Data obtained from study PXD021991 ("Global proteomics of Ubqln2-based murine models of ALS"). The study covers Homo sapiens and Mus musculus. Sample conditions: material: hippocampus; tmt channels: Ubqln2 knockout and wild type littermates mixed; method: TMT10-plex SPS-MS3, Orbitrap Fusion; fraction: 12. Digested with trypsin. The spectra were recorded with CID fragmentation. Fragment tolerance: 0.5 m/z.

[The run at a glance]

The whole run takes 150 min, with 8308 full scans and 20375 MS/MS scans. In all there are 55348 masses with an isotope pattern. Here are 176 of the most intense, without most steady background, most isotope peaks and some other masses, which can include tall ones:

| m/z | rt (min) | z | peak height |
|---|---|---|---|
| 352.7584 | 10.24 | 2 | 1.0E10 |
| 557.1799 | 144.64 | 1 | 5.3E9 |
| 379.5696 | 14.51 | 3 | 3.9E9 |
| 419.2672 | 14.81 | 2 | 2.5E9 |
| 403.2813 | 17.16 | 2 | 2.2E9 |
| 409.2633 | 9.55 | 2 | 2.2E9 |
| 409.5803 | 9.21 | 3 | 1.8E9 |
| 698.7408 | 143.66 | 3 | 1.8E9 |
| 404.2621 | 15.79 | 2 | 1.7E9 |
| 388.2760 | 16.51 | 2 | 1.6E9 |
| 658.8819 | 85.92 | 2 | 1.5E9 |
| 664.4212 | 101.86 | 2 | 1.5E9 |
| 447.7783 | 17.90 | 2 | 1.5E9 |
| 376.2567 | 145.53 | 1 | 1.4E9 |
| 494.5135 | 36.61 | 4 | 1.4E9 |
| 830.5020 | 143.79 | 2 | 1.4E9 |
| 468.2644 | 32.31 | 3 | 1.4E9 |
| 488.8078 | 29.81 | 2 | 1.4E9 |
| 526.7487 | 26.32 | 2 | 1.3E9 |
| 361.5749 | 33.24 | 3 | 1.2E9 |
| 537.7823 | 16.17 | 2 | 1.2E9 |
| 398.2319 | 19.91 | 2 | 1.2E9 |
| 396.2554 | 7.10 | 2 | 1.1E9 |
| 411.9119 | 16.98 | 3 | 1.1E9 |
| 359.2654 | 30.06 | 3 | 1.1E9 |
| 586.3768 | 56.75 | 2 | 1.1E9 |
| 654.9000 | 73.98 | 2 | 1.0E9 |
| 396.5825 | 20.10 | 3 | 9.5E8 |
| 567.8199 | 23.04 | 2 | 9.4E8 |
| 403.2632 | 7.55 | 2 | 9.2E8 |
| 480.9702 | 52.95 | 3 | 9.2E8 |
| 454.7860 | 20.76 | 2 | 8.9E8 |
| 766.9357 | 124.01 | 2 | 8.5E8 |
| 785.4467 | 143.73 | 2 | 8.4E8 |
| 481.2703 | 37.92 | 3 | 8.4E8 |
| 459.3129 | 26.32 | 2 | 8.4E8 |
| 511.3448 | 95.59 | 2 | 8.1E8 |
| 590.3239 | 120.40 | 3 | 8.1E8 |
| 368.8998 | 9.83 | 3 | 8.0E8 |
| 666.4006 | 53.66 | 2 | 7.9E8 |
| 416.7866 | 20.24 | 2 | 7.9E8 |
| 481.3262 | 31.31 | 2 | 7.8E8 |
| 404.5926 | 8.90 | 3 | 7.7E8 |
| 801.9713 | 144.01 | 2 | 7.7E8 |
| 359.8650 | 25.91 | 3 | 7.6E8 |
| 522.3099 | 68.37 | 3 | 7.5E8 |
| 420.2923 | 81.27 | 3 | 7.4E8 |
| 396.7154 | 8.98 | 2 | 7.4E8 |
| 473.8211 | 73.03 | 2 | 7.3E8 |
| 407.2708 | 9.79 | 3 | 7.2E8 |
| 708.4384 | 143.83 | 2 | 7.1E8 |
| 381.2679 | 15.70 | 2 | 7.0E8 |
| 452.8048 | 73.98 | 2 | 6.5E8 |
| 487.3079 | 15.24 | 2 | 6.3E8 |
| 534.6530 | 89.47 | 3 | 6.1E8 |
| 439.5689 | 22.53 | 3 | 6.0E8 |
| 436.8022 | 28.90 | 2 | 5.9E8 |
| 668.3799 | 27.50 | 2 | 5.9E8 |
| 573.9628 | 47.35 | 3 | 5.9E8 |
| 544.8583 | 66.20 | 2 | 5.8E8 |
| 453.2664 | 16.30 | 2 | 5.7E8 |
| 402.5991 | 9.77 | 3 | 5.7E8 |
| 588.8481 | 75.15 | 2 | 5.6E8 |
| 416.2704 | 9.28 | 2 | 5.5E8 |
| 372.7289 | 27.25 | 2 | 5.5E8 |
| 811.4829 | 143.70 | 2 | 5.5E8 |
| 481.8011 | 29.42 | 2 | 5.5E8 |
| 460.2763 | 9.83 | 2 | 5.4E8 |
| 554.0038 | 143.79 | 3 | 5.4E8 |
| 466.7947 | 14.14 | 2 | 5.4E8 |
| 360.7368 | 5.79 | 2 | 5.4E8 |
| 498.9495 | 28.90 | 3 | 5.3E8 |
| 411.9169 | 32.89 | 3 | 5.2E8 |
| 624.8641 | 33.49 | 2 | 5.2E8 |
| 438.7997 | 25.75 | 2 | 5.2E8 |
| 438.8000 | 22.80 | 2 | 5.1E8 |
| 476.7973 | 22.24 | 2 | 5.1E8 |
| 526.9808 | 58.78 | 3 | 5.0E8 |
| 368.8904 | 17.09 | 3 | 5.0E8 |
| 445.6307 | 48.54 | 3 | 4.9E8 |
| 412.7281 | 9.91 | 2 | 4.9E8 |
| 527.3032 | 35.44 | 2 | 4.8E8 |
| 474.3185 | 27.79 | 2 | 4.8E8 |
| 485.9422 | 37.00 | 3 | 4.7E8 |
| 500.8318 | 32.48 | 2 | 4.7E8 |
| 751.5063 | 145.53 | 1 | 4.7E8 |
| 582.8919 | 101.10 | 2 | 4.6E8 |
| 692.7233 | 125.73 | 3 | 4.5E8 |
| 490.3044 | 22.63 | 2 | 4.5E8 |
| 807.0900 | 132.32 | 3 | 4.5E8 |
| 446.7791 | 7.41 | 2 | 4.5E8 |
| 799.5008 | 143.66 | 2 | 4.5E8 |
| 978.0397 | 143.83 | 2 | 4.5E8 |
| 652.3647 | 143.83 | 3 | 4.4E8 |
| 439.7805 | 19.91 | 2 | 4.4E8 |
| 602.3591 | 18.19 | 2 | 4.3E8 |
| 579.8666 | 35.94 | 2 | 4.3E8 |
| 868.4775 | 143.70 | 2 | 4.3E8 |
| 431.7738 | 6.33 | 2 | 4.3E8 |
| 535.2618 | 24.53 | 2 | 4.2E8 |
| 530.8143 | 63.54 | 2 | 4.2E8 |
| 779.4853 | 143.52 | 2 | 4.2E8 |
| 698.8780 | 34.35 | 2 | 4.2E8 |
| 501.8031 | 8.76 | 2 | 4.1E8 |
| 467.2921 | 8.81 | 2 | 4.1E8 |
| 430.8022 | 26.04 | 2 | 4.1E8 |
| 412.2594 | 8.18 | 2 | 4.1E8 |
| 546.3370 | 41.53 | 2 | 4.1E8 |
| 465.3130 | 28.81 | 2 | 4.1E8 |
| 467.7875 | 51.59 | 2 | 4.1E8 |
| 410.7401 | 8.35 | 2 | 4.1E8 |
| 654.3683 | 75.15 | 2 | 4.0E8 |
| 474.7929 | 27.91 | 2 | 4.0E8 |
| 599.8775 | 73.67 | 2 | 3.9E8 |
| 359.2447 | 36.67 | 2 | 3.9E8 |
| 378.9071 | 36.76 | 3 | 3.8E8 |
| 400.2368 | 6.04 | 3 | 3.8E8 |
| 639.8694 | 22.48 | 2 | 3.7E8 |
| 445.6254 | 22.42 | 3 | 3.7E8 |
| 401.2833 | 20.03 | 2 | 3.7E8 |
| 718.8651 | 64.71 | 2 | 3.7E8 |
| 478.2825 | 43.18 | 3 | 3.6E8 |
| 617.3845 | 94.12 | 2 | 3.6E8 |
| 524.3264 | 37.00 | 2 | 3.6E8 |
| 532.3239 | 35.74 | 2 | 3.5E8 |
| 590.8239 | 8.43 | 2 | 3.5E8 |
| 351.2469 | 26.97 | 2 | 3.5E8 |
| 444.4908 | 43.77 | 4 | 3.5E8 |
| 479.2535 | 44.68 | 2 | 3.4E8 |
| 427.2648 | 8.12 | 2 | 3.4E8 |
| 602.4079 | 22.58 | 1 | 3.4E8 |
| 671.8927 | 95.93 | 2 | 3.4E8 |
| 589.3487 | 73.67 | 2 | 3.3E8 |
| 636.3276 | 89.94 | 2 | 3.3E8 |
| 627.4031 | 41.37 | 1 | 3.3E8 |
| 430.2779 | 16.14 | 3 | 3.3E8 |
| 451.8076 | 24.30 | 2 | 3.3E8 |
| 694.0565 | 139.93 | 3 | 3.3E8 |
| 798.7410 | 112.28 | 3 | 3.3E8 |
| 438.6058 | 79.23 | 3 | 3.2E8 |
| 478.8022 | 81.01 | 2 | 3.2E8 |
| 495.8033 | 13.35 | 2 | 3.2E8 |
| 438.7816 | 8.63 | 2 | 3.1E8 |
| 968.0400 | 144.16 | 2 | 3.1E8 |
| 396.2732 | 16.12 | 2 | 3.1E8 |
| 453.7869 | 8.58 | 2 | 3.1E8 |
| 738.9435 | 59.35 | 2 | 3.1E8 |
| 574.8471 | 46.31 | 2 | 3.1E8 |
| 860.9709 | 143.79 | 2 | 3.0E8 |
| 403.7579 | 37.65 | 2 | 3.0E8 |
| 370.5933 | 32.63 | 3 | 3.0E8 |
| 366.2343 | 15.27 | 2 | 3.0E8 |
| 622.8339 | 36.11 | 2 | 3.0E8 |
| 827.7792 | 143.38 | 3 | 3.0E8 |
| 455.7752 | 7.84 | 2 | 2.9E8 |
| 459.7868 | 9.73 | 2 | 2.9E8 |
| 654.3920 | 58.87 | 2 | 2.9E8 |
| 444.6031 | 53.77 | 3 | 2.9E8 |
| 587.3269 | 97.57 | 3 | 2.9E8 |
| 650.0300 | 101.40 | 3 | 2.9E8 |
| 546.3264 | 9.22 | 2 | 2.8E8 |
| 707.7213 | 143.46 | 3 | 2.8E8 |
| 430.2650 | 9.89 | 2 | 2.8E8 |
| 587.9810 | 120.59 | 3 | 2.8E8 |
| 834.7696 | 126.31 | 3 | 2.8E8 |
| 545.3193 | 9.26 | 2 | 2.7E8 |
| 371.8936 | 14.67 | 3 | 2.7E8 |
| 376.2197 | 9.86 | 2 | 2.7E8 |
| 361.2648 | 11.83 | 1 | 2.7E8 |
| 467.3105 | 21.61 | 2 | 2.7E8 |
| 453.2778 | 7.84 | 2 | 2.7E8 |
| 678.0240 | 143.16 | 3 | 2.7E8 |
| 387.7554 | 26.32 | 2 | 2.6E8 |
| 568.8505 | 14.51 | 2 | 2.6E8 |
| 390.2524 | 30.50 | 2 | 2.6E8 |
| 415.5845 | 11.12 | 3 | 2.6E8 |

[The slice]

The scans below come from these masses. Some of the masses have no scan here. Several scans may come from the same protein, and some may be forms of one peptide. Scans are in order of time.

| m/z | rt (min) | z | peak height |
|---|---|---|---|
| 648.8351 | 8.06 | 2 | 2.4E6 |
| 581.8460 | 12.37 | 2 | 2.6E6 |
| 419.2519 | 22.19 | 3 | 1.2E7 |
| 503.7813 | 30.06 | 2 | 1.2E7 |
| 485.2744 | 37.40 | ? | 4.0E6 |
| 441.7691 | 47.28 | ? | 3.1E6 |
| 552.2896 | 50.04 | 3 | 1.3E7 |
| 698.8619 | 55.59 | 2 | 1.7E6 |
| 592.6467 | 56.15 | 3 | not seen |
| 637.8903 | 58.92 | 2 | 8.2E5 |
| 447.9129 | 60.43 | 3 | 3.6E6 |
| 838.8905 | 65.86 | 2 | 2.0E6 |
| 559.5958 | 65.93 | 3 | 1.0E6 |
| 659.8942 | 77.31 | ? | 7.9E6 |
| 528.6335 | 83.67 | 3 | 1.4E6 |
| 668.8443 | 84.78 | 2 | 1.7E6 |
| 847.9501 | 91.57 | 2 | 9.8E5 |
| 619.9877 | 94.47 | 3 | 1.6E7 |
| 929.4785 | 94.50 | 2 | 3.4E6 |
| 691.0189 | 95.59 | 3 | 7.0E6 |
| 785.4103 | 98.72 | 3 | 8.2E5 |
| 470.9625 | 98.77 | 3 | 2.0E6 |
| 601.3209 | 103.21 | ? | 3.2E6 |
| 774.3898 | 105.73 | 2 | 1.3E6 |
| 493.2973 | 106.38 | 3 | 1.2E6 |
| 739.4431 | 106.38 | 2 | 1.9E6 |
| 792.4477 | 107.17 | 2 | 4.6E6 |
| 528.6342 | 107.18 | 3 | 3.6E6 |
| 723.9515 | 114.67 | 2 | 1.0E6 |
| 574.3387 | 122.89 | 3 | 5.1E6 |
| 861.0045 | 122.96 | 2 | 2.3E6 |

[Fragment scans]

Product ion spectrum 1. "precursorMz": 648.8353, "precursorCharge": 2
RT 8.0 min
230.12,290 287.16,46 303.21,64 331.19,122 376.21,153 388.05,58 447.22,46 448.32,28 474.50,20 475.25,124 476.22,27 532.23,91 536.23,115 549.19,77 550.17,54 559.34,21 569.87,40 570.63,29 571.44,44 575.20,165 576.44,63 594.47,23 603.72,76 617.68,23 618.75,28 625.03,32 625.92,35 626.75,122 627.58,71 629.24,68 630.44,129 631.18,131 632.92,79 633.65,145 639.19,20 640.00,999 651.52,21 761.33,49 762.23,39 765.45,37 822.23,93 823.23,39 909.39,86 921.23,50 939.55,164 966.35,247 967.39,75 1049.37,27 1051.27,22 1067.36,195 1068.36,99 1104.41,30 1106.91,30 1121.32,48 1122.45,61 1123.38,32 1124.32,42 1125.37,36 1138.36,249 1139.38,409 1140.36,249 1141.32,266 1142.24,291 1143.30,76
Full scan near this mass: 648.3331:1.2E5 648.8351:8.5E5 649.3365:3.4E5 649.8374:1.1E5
Candidate peptides:
1) [TMT6plex]-TGSGDNC[Carbamidomethyl]K[TMT6plex], probability 99%
Source protein: G-protein coupled receptor-associated sorting protein 1 (Gprasp1, Q5U4C1)
Assignments:
- precursor-H2O^2, 640.00
- y(7), 966.35
- y(1), 376.21
- b(3), 475.25
- b(1), 331.19
- y(2), 536.23
- y(5), 822.23
- b(4), 532.23
- y(6), 909.39
- y(7) 13C, 967.39
- b(5)-H2O, 629.24
- a(1), 303.21
- b(2), 388.05
- b(7), 921.23
- b(6), 761.33
- a(3), 447.22
- y(5) 13C, 823.23
- y(4), 765.45
- b(3) 13C, 476.22

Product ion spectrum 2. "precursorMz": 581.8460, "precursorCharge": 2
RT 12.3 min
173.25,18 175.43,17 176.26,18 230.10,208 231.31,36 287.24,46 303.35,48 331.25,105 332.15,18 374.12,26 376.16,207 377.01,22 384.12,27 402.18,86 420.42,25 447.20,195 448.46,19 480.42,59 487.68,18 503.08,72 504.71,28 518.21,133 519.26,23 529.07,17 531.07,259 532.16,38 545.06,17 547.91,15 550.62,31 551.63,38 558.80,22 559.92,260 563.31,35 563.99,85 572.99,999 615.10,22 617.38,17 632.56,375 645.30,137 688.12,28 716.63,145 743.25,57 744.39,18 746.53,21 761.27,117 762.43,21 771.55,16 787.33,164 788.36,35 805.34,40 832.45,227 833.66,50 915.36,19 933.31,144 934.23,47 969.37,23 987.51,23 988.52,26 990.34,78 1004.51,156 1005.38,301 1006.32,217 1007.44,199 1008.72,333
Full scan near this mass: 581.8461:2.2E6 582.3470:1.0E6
Candidate peptides:
1) [TMT6plex]-TAENAAK[TMT6plex], probability 99%
Source protein: Colorectal mutant cancer protein (MCC, P23508, Homo sapiens)
Assignments:
- precursor-H2O^2, 572.99
- y(4), 632.56
- b(3), 531.07
- y(6), 832.45
- y(1), 376.16
- y(2), 447.20
- b(6), 787.33
- b(4), 645.30
- y(3), 518.21
- y(5), 761.27
- b(1), 331.25
- b(2), 402.18
- a(3), 503.08
- y(5)-H2O, 743.25
- b(3) 13C, 532.16
- b(6) 13C, 788.36
- b(2)-H2O, 384.12
- a(2), 374.12
- y(3) 13C, 519.26
- y(1) 13C, 377.01
- y(5) 13C, 762.43

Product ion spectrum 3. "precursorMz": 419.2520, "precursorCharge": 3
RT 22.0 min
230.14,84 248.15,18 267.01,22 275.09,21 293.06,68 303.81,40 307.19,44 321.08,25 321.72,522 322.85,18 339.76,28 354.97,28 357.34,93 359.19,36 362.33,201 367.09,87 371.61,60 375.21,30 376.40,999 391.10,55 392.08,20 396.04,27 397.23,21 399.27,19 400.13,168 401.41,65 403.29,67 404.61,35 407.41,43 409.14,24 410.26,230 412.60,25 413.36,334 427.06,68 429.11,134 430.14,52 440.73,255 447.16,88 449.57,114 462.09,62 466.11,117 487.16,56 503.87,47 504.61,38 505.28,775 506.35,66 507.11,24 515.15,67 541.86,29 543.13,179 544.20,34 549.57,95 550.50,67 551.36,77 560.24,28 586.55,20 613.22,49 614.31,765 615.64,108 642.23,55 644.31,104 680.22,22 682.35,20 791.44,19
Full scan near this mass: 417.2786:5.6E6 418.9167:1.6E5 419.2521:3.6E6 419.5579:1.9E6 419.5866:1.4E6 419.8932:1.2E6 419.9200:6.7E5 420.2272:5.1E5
Candidate peptides:
1) [TMT6plex]-EALAHEK[TMT6plex], probability 99%
Source protein: C-Maf-inducing protein (Cmip, Q9D486)
Assignments:
- b(5)^2 or y(1), 376.40
- y(2), 505.28
- b(4), 614.31
- y(3)^2, 321.72
- precursor-H2O^3, 413.36
- b(3), 543.13
- y(6)^2, 449.57
- y(4)^2, 357.34
- b(5)-H2O^2, 367.09
- y(2) 13C, 506.35
- y(3), 642.23
- b(3) 13C, 544.20

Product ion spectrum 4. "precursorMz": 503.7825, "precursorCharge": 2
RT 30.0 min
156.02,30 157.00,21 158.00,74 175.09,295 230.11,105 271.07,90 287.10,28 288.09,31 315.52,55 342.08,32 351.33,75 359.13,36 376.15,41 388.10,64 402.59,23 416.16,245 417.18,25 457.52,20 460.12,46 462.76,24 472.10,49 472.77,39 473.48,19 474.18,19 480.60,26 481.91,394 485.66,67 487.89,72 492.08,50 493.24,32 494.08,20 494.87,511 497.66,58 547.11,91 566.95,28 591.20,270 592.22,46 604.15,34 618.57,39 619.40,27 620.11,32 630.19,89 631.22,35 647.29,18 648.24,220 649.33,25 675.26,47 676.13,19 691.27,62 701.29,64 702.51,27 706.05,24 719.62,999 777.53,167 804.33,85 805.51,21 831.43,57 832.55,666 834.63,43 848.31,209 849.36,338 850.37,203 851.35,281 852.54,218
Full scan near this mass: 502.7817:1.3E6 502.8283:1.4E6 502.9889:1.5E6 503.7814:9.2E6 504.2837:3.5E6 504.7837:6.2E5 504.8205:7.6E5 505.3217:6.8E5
Candidate peptides:
1) [TMT6plex]-GEMTALR, probability 90%
Source protein: Cytoplasmic dynein 1 heavy chain 1 (Dync1h1, Q9JHU4)
Assignments:
- b(6), 832.55
- precursor-H2O^2, 494.87
- y(1), 175.09
- y(5), 591.20
- b(2), 416.16
- b(4), 648.24
- b(3), 547.11
- y(2)-NH3, 271.07
- b(4)-H2O, 630.19
- a(6), 804.33
- y(1)-NH3, 158.00
- b(5)-H2O, 701.29
- a(2), 388.10
- y(5) 13C, 592.22
- y(4), 460.12
- y(3), 359.13
- b(4)-H2O 13C, 631.22
- y(3)-NH3, 342.08
- y(2), 288.09
- b(1), 287.10
- b(2) 13C, 417.18
- b(4) 13C, 649.33

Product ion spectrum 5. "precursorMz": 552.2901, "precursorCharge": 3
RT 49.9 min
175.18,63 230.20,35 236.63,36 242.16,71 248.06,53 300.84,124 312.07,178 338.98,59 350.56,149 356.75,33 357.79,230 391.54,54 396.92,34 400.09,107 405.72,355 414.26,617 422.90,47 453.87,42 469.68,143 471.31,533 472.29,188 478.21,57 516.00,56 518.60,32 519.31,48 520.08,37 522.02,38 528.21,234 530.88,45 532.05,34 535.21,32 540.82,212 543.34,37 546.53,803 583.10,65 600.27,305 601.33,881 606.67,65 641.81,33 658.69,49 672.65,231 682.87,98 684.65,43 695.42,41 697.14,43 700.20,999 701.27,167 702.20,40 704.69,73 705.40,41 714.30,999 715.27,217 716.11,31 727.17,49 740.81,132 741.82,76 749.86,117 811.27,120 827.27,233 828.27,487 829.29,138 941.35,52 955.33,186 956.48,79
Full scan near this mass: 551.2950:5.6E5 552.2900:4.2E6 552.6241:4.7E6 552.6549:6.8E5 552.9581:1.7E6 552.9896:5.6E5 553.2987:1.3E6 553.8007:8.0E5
Candidate peptides:
1) [TMT6plex]-QLENLQVEC[Carbamidomethyl]HR, probability 99%
Source protein: Kinesin heavy chain isoform 5A (Kif5a, P33175)
Assignments:
- b(4), 714.30
- y(5), 700.20
- y(4), 601.33
- precursor-H2O^3, 546.53
- b(5)^2, 414.26
- y(7)^2 or b(2), 471.31
- y(6), 828.27
- b(3), 600.27
- y(8)^2 or b(7)^2, 528.21
- b(5), 827.27
- b(9)^2, 672.65
- b(4) 13C, 715.27
- b(6), 955.33
- y(2), 312.07
- y(5) 13C, 701.27
- y(5)^2, 350.56
- y(6) 13C, 829.29
- b(10)^2, 740.81
- b(3)^2 or y(4)^2, 300.84
- y(6)-NH3, 811.27
- b(6) 13C, 956.48
- y(1), 175.18
- b(6)^2, 478.21
- y(7), 941.35

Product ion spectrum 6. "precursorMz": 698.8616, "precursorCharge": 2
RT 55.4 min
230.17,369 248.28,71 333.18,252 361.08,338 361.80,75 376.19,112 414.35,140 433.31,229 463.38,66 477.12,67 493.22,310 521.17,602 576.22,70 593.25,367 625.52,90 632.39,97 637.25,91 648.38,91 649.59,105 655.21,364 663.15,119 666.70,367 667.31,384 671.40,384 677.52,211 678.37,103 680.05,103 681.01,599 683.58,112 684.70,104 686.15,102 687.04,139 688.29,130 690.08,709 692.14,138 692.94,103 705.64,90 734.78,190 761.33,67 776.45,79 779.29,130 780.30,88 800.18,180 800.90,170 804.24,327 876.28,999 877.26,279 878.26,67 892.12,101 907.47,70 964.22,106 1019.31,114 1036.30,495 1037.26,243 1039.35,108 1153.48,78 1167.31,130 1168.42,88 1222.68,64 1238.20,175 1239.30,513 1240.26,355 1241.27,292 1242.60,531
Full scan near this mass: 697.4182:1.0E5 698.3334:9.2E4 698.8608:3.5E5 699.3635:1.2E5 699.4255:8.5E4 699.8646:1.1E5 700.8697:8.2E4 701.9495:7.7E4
Candidate peptides:
1) [TMT6plex]-MC[Carbamidomethyl]PSVC[Carbamidomethyl]GK[TMT6plex], probability 99%
Source protein: Insulin-like growth factor 1 receptor (Igf1r, Q60751)
Assignments:
- y(6), 876.28
- precursor-H2O^2, 690.08
- b(2), 521.17
- y(7), 1036.30
- y(3), 593.25
- b(1), 361.08
- b(5), 804.24
- a(2), 493.22
- y(6) 13C, 877.26
- a(1), 333.18
- y(7) 13C, 1037.26
- y(2), 433.31
- y(4), 692.14
- y(5), 779.29
- y(1), 376.19
- b(6), 964.22
- y(3)-NH3, 576.22
- y(5)-H2O, 761.33

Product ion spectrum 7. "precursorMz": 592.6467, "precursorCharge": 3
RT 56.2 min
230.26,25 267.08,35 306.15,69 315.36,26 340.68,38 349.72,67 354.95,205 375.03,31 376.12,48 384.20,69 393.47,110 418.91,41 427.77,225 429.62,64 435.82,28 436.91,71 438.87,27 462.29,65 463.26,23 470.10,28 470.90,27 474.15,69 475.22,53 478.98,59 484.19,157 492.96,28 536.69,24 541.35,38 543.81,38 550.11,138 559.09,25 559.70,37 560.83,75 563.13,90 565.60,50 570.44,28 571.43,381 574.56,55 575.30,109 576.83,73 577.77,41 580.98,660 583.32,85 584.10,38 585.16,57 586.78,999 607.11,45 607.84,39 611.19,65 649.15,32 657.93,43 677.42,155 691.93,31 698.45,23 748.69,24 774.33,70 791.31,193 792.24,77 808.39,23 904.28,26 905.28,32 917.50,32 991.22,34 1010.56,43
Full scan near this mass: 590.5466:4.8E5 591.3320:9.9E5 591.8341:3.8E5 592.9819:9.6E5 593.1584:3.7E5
Candidate peptides:
1) [TMT6plex]-LMHSSSLNNTSISR, probability 99%
Source protein: 3',5'-cyclic-AMP phosphodiesterase 4B (PDE4B, Q07343, Homo sapiens)
Assignments:
- precursor-H2O^3, 586.78
- b(6)-H2O^2, 427.77
- y(7), 791.31
- b(7)-H2O^2, 484.19
- y(6), 677.42
- b(8)^2, 550.11
- b(5)^2, 393.47
- y(5), 563.13
- y(11)^2 or a(3), 583.32
- y(7) 13C, 792.24
- b(2), 474.15
- y(4), 462.29
- b(3), 611.19
- y(3), 375.03
- y(8), 904.28
- y(4) 13C, 463.26

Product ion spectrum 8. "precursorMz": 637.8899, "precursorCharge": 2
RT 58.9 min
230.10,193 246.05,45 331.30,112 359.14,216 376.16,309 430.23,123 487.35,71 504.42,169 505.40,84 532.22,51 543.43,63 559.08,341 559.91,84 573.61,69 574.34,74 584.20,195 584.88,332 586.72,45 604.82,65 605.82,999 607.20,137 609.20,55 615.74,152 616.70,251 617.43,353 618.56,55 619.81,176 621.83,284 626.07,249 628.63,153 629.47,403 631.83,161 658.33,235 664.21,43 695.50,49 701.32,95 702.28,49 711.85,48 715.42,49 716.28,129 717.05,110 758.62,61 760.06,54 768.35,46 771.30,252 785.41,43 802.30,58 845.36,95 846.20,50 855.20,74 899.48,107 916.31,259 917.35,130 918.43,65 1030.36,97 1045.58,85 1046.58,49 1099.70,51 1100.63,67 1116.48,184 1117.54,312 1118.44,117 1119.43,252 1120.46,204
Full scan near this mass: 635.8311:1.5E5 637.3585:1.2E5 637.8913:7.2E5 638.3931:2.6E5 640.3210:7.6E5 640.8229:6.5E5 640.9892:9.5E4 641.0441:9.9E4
Candidate peptides:
1) [TMT6plex]-EAEVLQK[TMT6plex], probability 90%
Source protein: Triggering receptor expressed on myeloid cells 2 (Trem2, Q99NH8)
Assignments:
- y(3), 617.43
- b(3), 559.08
- y(1), 376.16
- y(6), 916.31
- b(5), 771.30
- b(4), 658.33
- b(1), 359.14
- y(2), 504.42
- precursor-H2O^2, 628.63
- y(6) 13C, 917.35
- y(4), 716.28
- b(2), 430.23
- a(1), 331.30
- b(6), 899.48
- y(5), 845.36
- b(3) 13C, 559.91
- y(2)-NH3, 487.35
- y(3) 13C, 618.56
- y(5) 13C, 846.20

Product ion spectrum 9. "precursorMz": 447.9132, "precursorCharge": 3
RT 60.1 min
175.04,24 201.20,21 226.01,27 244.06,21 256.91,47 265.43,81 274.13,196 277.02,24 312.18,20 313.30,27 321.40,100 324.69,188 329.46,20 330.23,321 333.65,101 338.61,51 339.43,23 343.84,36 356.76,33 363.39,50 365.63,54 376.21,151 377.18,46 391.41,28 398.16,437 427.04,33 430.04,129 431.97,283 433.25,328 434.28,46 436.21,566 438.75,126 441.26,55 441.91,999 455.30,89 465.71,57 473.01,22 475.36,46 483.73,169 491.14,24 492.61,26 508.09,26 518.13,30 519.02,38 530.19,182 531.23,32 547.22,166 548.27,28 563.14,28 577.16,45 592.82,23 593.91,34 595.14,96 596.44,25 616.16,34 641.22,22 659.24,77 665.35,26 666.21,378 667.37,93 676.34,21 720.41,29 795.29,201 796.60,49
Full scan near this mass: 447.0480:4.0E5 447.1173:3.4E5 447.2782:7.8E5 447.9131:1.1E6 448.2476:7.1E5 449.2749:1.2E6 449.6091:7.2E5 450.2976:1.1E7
Candidate peptides:
1) [TMT6plex]-MFSAENGK[TMT6plex], probability 99%
Source protein: Transaldolase (Taldo1, Q93092)
Assignments:
- precursor-H2O^3, 441.91
- b(5)^2, 398.16
- b(4), 666.21
- y(2), 433.25
- b(5), 795.29
- y(3)^2, 274.13
- b(4)-H2O^2, 324.69
- y(3)-NH3, 530.19
- b(7)^2, 483.73
- y(3), 547.22
- y(1), 376.21
- b(4)^2, 333.65
- b(3), 595.14
- b(4) 13C, 667.37
- b(6)^2, 455.30
- y(4)^2, 338.61
- y(2) 13C, 434.28
- y(1) 13C, 377.18
- b(3)-H2O, 577.16
- y(3)-NH3 13C, 531.23
- y(3) 13C, 548.27
- b(2), 508.09
- y(4), 676.34

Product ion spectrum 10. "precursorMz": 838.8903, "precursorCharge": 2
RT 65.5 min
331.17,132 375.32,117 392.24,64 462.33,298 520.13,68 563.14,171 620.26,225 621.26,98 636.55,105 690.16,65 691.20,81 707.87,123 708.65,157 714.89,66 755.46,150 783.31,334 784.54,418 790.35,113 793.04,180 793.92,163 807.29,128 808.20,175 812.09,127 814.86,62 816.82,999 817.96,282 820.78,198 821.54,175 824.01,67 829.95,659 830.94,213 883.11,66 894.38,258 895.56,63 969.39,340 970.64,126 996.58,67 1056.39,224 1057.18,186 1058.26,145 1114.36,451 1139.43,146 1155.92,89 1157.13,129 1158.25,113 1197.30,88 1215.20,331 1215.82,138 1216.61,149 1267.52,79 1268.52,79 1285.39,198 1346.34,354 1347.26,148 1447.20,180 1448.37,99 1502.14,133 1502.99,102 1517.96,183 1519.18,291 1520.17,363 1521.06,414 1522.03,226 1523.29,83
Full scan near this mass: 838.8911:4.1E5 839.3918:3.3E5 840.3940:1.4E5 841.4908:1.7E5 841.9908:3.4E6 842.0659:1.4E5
Candidate peptides:
1) [TMT6plex]-TMTGYWSTQGC[Carbamidomethyl]R, probability 99%
Source protein: Adhesion G protein-coupled receptor L3 (Adgrl3, Q80TS3)
Assignments:
- precursor-H2O^2, 829.95
- y(9), 1114.36
- y(11), 1346.34
- b(6), 969.39
- b(5), 783.31
- y(10), 1215.20
- b(2), 462.33
- y(7), 894.38
- b(4), 620.26
- b(7), 1056.39
- b(9), 1285.39
- b(3), 563.14
- y(11) 13C, 1347.26
- b(8)-H2O, 1139.43
- b(1), 331.17
- y(6)-NH3, 691.20
- b(9)-H2O, 1267.52
- y(4), 520.13
- y(6)-H2O, 690.16
- y(3), 392.24
- y(7) 13C, 895.56

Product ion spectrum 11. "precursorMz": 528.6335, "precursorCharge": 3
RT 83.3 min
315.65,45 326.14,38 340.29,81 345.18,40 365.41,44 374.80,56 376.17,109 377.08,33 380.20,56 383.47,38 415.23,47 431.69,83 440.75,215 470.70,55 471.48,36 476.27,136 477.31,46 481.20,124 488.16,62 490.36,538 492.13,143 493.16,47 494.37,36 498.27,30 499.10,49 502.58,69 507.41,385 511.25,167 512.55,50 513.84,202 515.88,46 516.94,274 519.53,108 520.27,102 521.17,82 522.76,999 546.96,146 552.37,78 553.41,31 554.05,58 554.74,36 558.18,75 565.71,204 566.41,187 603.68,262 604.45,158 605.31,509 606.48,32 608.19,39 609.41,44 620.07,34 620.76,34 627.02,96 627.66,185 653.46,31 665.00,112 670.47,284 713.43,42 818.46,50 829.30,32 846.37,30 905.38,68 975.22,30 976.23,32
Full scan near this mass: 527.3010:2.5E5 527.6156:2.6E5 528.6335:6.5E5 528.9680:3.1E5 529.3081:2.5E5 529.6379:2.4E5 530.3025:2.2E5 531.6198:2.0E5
Candidate peptides:
1) [TMT6plex]-HNPTSNVLFLGR, probability 99%
Source protein: Leukocyte elastase inhibitor A (Serpinb1a, Q9D154)
Assignments:
- precursor-H2O^3, 522.76
- b(7)^2, 490.36
- y(5), 605.31
- b(6)^2, 440.75
- b(8)^2, 546.96
- y(4), 492.13
- b(2), 481.20
- b(6)-H2O^2, 431.69
- b(4)^2, 340.29
- y(10)^2, 552.37
- y(8), 905.38
- y(7), 818.46
- y(4) 13C, 493.16
- y(11)^2, 609.41
- y(3), 345.18
- y(5) 13C, 606.48

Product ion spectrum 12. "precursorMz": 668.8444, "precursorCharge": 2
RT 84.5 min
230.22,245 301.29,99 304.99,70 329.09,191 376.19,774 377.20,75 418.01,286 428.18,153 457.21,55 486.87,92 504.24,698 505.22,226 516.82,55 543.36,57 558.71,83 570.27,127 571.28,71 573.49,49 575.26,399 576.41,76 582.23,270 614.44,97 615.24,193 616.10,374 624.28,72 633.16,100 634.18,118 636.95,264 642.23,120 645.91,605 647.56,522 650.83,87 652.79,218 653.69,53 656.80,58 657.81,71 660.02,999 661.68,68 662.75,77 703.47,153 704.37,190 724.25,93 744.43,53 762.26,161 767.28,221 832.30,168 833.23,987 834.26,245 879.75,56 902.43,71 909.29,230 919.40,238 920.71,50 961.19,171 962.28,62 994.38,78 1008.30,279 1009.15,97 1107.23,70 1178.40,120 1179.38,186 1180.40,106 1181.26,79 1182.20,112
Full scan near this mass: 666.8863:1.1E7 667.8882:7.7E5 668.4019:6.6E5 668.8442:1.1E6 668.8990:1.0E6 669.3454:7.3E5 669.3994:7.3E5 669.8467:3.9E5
Candidate peptides:
1) [Acetyl]-MMLSEQAQK[TMT6plex], probability 99%
Source protein: Rab11 family-interacting protein 2 (Rab11fip2, G3XA57)
Assignments:
- precursor-H2O^2, 660.02
- b(7), 833.23
- y(1), 376.19
- y(2), 504.24
- y(3), 575.26
- b(5)-H2O, 616.10
- b(3), 418.01
- y(8)^2, 582.23
- b(7) 13C, 834.26
- y(6), 919.40
- y(2) 13C, 505.22
- b(8), 961.19
- y(5), 832.30
- b(6), 762.26
- y(4), 703.47
- b(5), 634.18
- y(3) 13C, 576.41
- y(1) 13C, 377.20
- y(6)-NH3, 902.43
- b(2), 304.99
- b(8) 13C, 962.28
- y(7)^2, 516.82

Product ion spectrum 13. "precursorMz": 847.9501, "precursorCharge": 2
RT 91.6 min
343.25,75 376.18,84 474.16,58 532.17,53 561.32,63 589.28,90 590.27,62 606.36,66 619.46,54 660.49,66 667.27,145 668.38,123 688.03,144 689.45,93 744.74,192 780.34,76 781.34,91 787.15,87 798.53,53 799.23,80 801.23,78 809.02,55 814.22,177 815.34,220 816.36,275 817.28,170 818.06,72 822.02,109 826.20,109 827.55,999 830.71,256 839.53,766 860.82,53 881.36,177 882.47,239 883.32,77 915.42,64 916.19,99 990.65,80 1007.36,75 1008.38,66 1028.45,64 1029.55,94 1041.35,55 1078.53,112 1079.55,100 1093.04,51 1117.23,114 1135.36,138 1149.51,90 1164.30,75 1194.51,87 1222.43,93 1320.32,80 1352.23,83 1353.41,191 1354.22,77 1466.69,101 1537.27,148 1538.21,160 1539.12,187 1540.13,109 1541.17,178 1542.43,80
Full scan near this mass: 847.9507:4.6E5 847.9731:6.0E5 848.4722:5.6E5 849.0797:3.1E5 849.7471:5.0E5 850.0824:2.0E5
Candidate peptides:
1) [TMT6plex]-LMSGPVPPSAC[Carbamidomethyl]PPR, probability 90%
Source protein: ELAV-like protein 4 (Elavl4, Q61701)
Assignments:
- y(8), 881.36
- b(6), 814.22
- b(8)-H2O, 990.65
- b(1), 343.25
- b(3), 561.32
- b(2), 474.16

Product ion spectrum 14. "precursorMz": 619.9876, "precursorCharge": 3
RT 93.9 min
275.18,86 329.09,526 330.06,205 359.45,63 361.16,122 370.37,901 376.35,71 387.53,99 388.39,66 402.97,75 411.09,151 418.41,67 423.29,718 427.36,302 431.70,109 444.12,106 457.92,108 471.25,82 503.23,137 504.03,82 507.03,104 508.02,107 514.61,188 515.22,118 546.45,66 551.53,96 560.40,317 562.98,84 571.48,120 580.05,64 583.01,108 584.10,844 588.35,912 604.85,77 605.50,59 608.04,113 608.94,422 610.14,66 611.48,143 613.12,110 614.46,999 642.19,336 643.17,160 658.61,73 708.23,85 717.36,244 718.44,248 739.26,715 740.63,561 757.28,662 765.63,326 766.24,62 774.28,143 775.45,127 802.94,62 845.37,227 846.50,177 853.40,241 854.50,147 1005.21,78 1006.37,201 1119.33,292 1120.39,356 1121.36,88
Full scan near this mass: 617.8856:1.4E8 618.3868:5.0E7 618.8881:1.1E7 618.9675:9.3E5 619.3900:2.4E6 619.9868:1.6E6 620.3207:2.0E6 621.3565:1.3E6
Candidate peptides:
1) [TMT6plex]-IQFVGAC[Carbamidomethyl]NPPTDPGR, probability 99%
Source protein: Cytoplasmic dynein 1 heavy chain 1 (Dync1h1, Q9JHU4)
Assignments:
- y(7)^2, 370.37
- b(6)^2, 423.29
- y(7), 739.26
- y(3), 329.09
- b(9)^2, 608.94
- y(6), 642.19
- b(12)^2, 765.63
- b(8)^2, 560.40
- y(8)^2, 427.36
- b(4), 717.36
- y(8), 853.40
- b(6), 845.37
- y(6) 13C, 643.17
- y(8) 13C, 854.50
- b(5), 774.28
- b(7)^2, 503.23
- y(7)-H2O^2, 361.16
- y(11)^2, 571.48
- y(4), 444.12
- y(9)^2, 507.03
- b(11)^2, 708.23
- b(2), 471.25

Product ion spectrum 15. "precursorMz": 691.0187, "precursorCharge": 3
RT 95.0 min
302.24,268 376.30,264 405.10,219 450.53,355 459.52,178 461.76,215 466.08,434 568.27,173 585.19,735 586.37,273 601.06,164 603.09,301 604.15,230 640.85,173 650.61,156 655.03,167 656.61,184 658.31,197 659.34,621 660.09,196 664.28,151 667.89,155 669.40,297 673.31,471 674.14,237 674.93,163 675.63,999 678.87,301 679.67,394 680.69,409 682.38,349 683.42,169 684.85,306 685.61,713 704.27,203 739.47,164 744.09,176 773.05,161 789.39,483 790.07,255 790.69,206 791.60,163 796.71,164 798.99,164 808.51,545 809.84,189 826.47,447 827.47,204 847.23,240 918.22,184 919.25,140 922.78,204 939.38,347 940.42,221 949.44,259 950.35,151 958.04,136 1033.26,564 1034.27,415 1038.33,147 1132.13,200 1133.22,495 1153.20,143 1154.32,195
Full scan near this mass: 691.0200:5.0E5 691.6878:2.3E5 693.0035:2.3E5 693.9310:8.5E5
Candidate peptides:
1) [TMT6plex]-LNQPGSIVDEGEHSFGR, probability 99%
Source protein: Rab11 family-interacting protein 2 (Rab11fip2, G3XA57)
Assignments:
- b(3), 585.19
- y(9), 1033.26
- y(7), 789.39
- y(4), 466.08
- y(9) 13C, 1034.27
- b(4), 682.38
- b(7), 939.38
- precursor-H2O^3, 684.85
- y(5), 603.09
- b(3) 13C, 586.37
- y(5)^2, 302.24
- b(7) 13C, 940.42
- y(8), 918.22
- y(8)^2, 459.52
- b(9)-H2O^2 or b(3)-NH3, 568.27
- b(4) 13C, 683.42
- b(4)-H2O, 664.28

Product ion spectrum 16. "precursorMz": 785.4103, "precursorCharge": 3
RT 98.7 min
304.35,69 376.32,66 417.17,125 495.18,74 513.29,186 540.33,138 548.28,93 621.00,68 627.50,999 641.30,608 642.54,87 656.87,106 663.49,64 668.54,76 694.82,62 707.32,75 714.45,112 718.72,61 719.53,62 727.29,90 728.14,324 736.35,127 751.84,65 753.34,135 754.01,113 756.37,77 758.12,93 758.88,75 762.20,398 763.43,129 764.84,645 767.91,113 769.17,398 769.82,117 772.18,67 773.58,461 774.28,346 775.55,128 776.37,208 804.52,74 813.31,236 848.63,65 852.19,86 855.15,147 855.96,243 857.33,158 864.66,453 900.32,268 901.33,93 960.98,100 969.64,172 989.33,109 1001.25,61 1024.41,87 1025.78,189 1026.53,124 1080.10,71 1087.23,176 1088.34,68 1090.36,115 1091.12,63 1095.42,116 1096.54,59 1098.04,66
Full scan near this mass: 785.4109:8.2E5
Candidate peptides:
1) [TMT6plex]-ALVQPNGDAGSNTSGEPLLER, probability 99%
Source protein: Pseudouridylate synthase RPUSD2 (Rpusd2, Q149F1)
Assignments:
- y(5), 627.50
- b(4), 641.30
- b(16)^2, 864.66
- b(14)-H2O^2, 762.20
- b(13)^2, 728.14
- y(8), 900.32
- y(7), 813.31
- b(3), 513.29
- b(18)^2, 969.64
- y(17)^2, 857.33
- y(3), 417.17
- b(9), 1095.42
- b(20)^2, 1090.36
- y(14)-H2O^2, 714.45
- y(13)-H2O^2, 656.87
- y(8) 13C, 901.33
- b(8), 1024.41
- y(6), 756.37
- b(3)-H2O, 495.18
- y(15)^2, 751.84
- b(9) 13C, 1096.54

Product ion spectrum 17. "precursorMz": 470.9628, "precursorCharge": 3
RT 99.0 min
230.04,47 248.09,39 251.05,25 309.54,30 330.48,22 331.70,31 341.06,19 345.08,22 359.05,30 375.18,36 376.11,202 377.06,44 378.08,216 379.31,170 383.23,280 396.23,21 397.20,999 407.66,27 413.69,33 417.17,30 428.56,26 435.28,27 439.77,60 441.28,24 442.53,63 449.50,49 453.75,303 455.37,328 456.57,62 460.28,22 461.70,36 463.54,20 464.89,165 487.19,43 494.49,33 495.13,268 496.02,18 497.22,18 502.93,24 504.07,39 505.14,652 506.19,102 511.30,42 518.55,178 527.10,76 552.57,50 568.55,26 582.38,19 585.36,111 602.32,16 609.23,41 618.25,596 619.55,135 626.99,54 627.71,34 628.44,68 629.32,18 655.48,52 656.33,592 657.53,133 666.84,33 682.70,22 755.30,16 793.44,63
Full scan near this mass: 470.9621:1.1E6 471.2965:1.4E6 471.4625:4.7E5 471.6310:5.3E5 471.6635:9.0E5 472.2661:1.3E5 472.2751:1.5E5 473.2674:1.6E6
Candidate peptides:
1) [TMT6plex]-ELLAHLEK[TMT6plex], probability 98%
Source protein: Protein bicaudal D homolog 2 (Bicd2, Q921C5)
Assignments:
- b(5)^2, 397.20
- y(2), 505.14
- y(3), 618.25
- b(4), 656.33
- b(6)^2, 453.75
- y(4)^2, 378.08
- y(1), 376.11
- b(7)^2, 518.55
- precursor-H2O^3, 464.89
- b(4) 13C, 657.53
- b(3), 585.36
- y(2) 13C, 506.19
- b(5), 793.44
- y(1) 13C, 377.06
- y(5)^2, 413.69
- y(4), 755.30

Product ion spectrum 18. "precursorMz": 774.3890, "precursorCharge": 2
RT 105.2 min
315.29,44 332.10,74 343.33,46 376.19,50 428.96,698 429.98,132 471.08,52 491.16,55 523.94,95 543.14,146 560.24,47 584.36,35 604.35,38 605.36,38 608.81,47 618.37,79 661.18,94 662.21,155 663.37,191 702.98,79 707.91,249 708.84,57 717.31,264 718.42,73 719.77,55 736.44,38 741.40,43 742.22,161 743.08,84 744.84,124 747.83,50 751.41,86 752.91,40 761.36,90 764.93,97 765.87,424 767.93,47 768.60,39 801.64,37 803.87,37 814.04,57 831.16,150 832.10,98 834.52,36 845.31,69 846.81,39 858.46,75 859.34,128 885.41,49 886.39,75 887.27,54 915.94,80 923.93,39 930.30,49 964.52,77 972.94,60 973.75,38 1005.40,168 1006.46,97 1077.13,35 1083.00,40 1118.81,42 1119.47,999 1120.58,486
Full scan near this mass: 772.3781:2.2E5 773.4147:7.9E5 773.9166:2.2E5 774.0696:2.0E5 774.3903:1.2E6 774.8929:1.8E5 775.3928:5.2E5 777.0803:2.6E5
Compared with scan 14, the neutral mass is about 310.18 Da lighter. Recurring here: that scan's b(4) and b(6). Moved by the same mass: that scan's y(6) to 332.10 (y(3) here), y(7) to 428.96 (y(4) here), y(8) to 543.14 (y(5) here).
Candidate peptides:
1) [TMT6plex]-IQFVGAC[Carbamidomethyl]NPPTD, probability 99%
Source protein: Cytoplasmic dynein 1 heavy chain 1 (Dync1h1, Q9JHU4)
Assignments:
- b(8), 1119.47
- y(4), 428.96
- b(8) 13C, 1120.58
- b(4), 717.31
- b(7), 1005.40
- y(8), 831.16
- y(5), 543.14
- y(4) 13C, 429.98
- y(8) 13C, 832.10
- b(7) 13C, 1006.46
- b(3), 618.37
- y(3), 332.10
- b(4) 13C, 718.42
- b(6), 845.31
- y(9), 930.30

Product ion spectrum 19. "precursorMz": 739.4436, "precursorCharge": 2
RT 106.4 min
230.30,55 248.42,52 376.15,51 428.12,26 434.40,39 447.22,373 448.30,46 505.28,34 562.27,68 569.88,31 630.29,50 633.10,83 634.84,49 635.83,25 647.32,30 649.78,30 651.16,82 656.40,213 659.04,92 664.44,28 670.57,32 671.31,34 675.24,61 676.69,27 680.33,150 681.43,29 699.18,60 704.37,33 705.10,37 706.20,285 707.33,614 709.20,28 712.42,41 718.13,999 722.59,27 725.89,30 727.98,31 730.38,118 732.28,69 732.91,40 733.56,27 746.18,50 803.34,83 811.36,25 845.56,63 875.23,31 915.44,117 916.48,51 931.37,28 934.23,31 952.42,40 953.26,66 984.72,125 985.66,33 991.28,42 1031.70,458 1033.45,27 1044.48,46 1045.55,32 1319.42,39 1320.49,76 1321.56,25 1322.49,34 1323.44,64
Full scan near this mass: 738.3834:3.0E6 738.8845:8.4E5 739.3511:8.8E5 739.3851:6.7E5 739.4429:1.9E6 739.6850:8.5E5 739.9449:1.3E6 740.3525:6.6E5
Candidate peptides:
1) [TMT6plex]-GFAQVAIDAK[TMT6plex], probability 99%
Source protein: DGAT1/2-independent enzyme synthesizing storage lipids (Tmem68, Q9D850)
Assignments:
- y(2), 447.22
- precursor-H2O^2, 730.38
- b(4), 633.10
- b(6), 803.34
- b(5), 732.28
- y(3), 562.27
- y(6), 845.56
- y(4), 675.24
- y(1), 376.15
- b(7), 916.48
- y(2) 13C, 448.30
- y(8), 1044.48
- b(3), 505.28
- a(5), 704.37
- y(8) 13C, 1045.55

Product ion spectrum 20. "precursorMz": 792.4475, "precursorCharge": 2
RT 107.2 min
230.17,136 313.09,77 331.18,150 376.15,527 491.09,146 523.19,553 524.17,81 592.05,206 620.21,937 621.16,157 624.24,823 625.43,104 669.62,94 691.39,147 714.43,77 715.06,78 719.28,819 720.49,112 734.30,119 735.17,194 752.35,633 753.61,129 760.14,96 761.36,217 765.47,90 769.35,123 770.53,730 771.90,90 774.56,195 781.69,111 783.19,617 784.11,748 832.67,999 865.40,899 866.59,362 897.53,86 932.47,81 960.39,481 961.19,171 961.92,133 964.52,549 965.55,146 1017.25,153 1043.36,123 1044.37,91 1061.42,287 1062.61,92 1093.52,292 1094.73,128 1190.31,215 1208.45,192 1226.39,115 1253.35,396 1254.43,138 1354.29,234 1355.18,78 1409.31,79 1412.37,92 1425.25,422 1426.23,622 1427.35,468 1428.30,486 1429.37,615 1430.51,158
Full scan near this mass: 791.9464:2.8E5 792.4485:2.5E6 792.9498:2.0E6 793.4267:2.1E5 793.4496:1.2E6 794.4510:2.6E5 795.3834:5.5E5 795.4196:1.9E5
Candidate peptides:
1) [TMT6plex]-TC[Carbamidomethyl]EVLQTFK[TMT6plex], probability 99%
Source protein: R86 (Serpinb9b, Q9DAV6)
Assignments:
- b(3), 620.21
- y(5), 865.40
- y(3), 624.24
- b(4), 719.28
- y(4), 752.35
- precursor-H2O^2, 783.19
- y(2), 523.19
- y(6), 964.52
- y(1), 376.15
- b(6), 960.39
- y(5) 13C, 866.59
- y(7), 1093.52
- b(7), 1061.42
- a(3), 592.05
- b(8), 1208.45
- b(6) 13C, 961.19
- b(3) 13C, 621.16
- b(1), 331.18
- y(6) 13C, 965.55
- b(2), 491.09
- b(7)-H2O, 1043.36
- y(4)-H2O, 734.30
- y(3) 13C, 625.43
- b(7) 13C, 1062.61
- y(2) 13C, 524.17

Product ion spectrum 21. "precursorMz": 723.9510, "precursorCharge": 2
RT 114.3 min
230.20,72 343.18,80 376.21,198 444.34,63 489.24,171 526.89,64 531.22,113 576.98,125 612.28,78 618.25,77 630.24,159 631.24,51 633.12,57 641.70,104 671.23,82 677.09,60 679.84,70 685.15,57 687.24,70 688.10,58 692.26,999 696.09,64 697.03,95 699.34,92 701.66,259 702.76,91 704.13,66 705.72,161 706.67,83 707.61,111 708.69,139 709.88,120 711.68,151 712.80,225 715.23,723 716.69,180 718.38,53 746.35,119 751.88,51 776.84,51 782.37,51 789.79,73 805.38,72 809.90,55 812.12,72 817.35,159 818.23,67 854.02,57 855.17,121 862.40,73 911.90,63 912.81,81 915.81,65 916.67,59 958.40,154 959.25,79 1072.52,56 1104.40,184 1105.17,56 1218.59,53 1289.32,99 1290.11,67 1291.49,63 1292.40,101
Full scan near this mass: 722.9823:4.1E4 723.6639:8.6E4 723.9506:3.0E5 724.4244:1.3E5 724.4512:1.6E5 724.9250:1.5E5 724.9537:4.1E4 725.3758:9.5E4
Candidate peptides:
1) [TMT6plex]-LTSVAQELK[TMT6plex], probability 99%
Source protein: Protein bicaudal D homolog 2 (Bicd2, Q921C5)
Assignments:
- precursor-H2O^2, 715.23
- y(1), 376.21
- y(8), 1104.40
- y(2), 489.24
- b(4), 630.24
- y(5), 817.35
- b(7), 958.40
- y(4), 746.35
- b(3), 531.22
- b(1), 343.18
- b(7) 13C, 959.25
- b(4)-H2O, 612.28
- y(3), 618.25
- y(5) 13C, 818.23
- b(2), 444.34
- b(4) 13C, 631.24

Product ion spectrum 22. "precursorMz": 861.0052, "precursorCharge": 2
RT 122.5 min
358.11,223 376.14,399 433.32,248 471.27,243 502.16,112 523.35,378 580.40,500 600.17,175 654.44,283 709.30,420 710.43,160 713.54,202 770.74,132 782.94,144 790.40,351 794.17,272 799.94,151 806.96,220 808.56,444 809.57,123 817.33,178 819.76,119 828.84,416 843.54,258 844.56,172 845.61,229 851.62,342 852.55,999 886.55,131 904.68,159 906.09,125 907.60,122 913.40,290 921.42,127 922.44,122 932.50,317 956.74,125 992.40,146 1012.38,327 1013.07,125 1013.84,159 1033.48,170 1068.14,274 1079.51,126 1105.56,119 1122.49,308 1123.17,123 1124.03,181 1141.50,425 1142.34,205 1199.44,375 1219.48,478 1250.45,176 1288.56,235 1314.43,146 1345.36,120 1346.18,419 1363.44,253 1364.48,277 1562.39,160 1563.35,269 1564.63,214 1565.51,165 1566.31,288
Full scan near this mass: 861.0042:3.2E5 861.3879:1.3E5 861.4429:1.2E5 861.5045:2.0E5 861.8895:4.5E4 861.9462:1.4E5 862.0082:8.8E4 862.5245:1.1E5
Candidate peptides:
1) [TMT6plex]-QLQNSLVEFGK[TMT6plex], probability 99%
Source protein: Threonine--tRNA ligase 2, cytoplasmic (Tars3, Q8BLY2)
Assignments:
- y(3), 580.40
- y(5), 808.56
- b(8), 1141.50
- y(4), 709.30
- y(1), 376.14
- precursor-H2O^2, 851.62
- b(7), 1012.38
- y(8), 1122.49
- b(6), 913.40
- y(10), 1363.44
- y(2), 433.32
- b(2), 471.27
- b(9), 1288.56
- b(1), 358.11
- b(8) 13C, 1142.34
- b(4), 713.54
- y(9), 1250.45
- y(4) 13C, 710.43
- y(6), 921.42
- y(5) 13C, 809.57
- y(8)-NH3, 1105.56

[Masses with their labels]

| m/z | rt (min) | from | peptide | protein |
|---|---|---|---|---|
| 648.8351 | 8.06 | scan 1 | [TMT6plex]-TGSGDNC[Carbamidomethyl]K[TMT6plex] | Gprasp1 |
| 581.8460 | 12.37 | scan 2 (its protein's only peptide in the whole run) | [TMT6plex]-TAENAAK[TMT6plex] | MCC (rests on one peptide) |
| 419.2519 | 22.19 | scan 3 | [TMT6plex]-EALAHEK[TMT6plex] | Cmip |
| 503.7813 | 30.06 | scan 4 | [TMT6plex]-GEMTALR | Dync1h1 |
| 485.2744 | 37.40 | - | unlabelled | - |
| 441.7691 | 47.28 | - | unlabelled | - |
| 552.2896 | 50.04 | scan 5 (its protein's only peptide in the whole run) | [TMT6plex]-QLENLQVEC[Carbamidomethyl]HR | Kif5a (rests on one peptide) |
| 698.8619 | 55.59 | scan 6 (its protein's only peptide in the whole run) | [TMT6plex]-MC[Carbamidomethyl]PSVC[Carbamidomethyl]GK[TMT6plex] | Igf1r (rests on one peptide) |
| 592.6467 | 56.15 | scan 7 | [TMT6plex]-LMHSSSLNNTSISR | PDE4B |
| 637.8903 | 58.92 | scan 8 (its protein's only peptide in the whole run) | [TMT6plex]-EAEVLQK[TMT6plex] | Trem2 (rests on one peptide) |
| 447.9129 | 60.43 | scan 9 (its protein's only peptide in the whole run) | [TMT6plex]-MFSAENGK[TMT6plex] | Taldo1 (rests on one peptide) |
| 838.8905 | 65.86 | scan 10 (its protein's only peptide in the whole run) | [TMT6plex]-TMTGYWSTQGC[Carbamidomethyl]R | Adgrl3 (rests on one peptide) |
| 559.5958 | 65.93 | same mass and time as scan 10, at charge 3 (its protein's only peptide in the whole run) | [TMT6plex]-TMTGYWSTQGC[Carbamidomethyl]R | Adgrl3 (rests on one peptide) |
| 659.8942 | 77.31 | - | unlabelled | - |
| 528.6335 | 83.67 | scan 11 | [TMT6plex]-HNPTSNVLFLGR | Serpinb1a |
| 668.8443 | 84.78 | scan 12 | [Acetyl]-MMLSEQAQK[TMT6plex] | Rab11fip2 |
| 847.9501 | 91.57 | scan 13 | [TMT6plex]-LMSGPVPPSAC[Carbamidomethyl]PPR | Elavl4 |
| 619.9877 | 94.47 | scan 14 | [TMT6plex]-IQFVGAC[Carbamidomethyl]NPPTDPGR | Dync1h1 |
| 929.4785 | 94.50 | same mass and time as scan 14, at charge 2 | [TMT6plex]-IQFVGAC[Carbamidomethyl]NPPTDPGR | Dync1h1 |
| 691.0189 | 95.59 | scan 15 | [TMT6plex]-LNQPGSIVDEGEHSFGR | Rab11fip2 |
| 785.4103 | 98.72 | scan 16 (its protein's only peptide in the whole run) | [TMT6plex]-ALVQPNGDAGSNTSGEPLLER | Rpusd2 (rests on one peptide) |
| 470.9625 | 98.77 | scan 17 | [TMT6plex]-ELLAHLEK[TMT6plex] | Bicd2 |
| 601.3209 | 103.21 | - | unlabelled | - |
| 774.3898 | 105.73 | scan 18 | [TMT6plex]-IQFVGAC[Carbamidomethyl]NPPTD | Dync1h1 |
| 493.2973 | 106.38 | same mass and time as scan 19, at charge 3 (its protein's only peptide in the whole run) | [TMT6plex]-GFAQVAIDAK[TMT6plex] | Tmem68 (rests on one peptide) |
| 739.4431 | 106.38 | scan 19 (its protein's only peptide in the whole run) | [TMT6plex]-GFAQVAIDAK[TMT6plex] | Tmem68 (rests on one peptide) |
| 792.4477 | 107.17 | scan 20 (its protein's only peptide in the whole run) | [TMT6plex]-TC[Carbamidomethyl]EVLQTFK[TMT6plex] | Serpinb9b (rests on one peptide) |
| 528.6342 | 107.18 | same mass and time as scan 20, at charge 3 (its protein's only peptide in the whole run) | [TMT6plex]-TC[Carbamidomethyl]EVLQTFK[TMT6plex] | Serpinb9b (rests on one peptide) |
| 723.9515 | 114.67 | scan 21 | [TMT6plex]-LTSVAQELK[TMT6plex] | Bicd2 |
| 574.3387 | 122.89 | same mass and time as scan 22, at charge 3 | [TMT6plex]-QLQNSLVEFGK[TMT6plex] | Tars3 |
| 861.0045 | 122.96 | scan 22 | [TMT6plex]-QLQNSLVEFGK[TMT6plex] | Tars3 |

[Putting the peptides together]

- Scans 4, 14 and 18: 3 peptides of Cytoplasmic dynein 1 heavy chain 1 (Dync1h1, Q9JHU4). These scans cover residues 2171-2177 and 2704-2718 of its 4644 residues.
- Scans 12 and 15: 2 peptides of Rab11 family-interacting protein 2 (Rab11fip2, G3XA57). These scans cover residues 1-9 and 283-299 of its 512 residues.
- Scans 17 and 21: 2 peptides of Protein bicaudal D homolog 2 (Bicd2, Q921C5). These scans cover residues 142-150 and 499-506 of its 820 residues.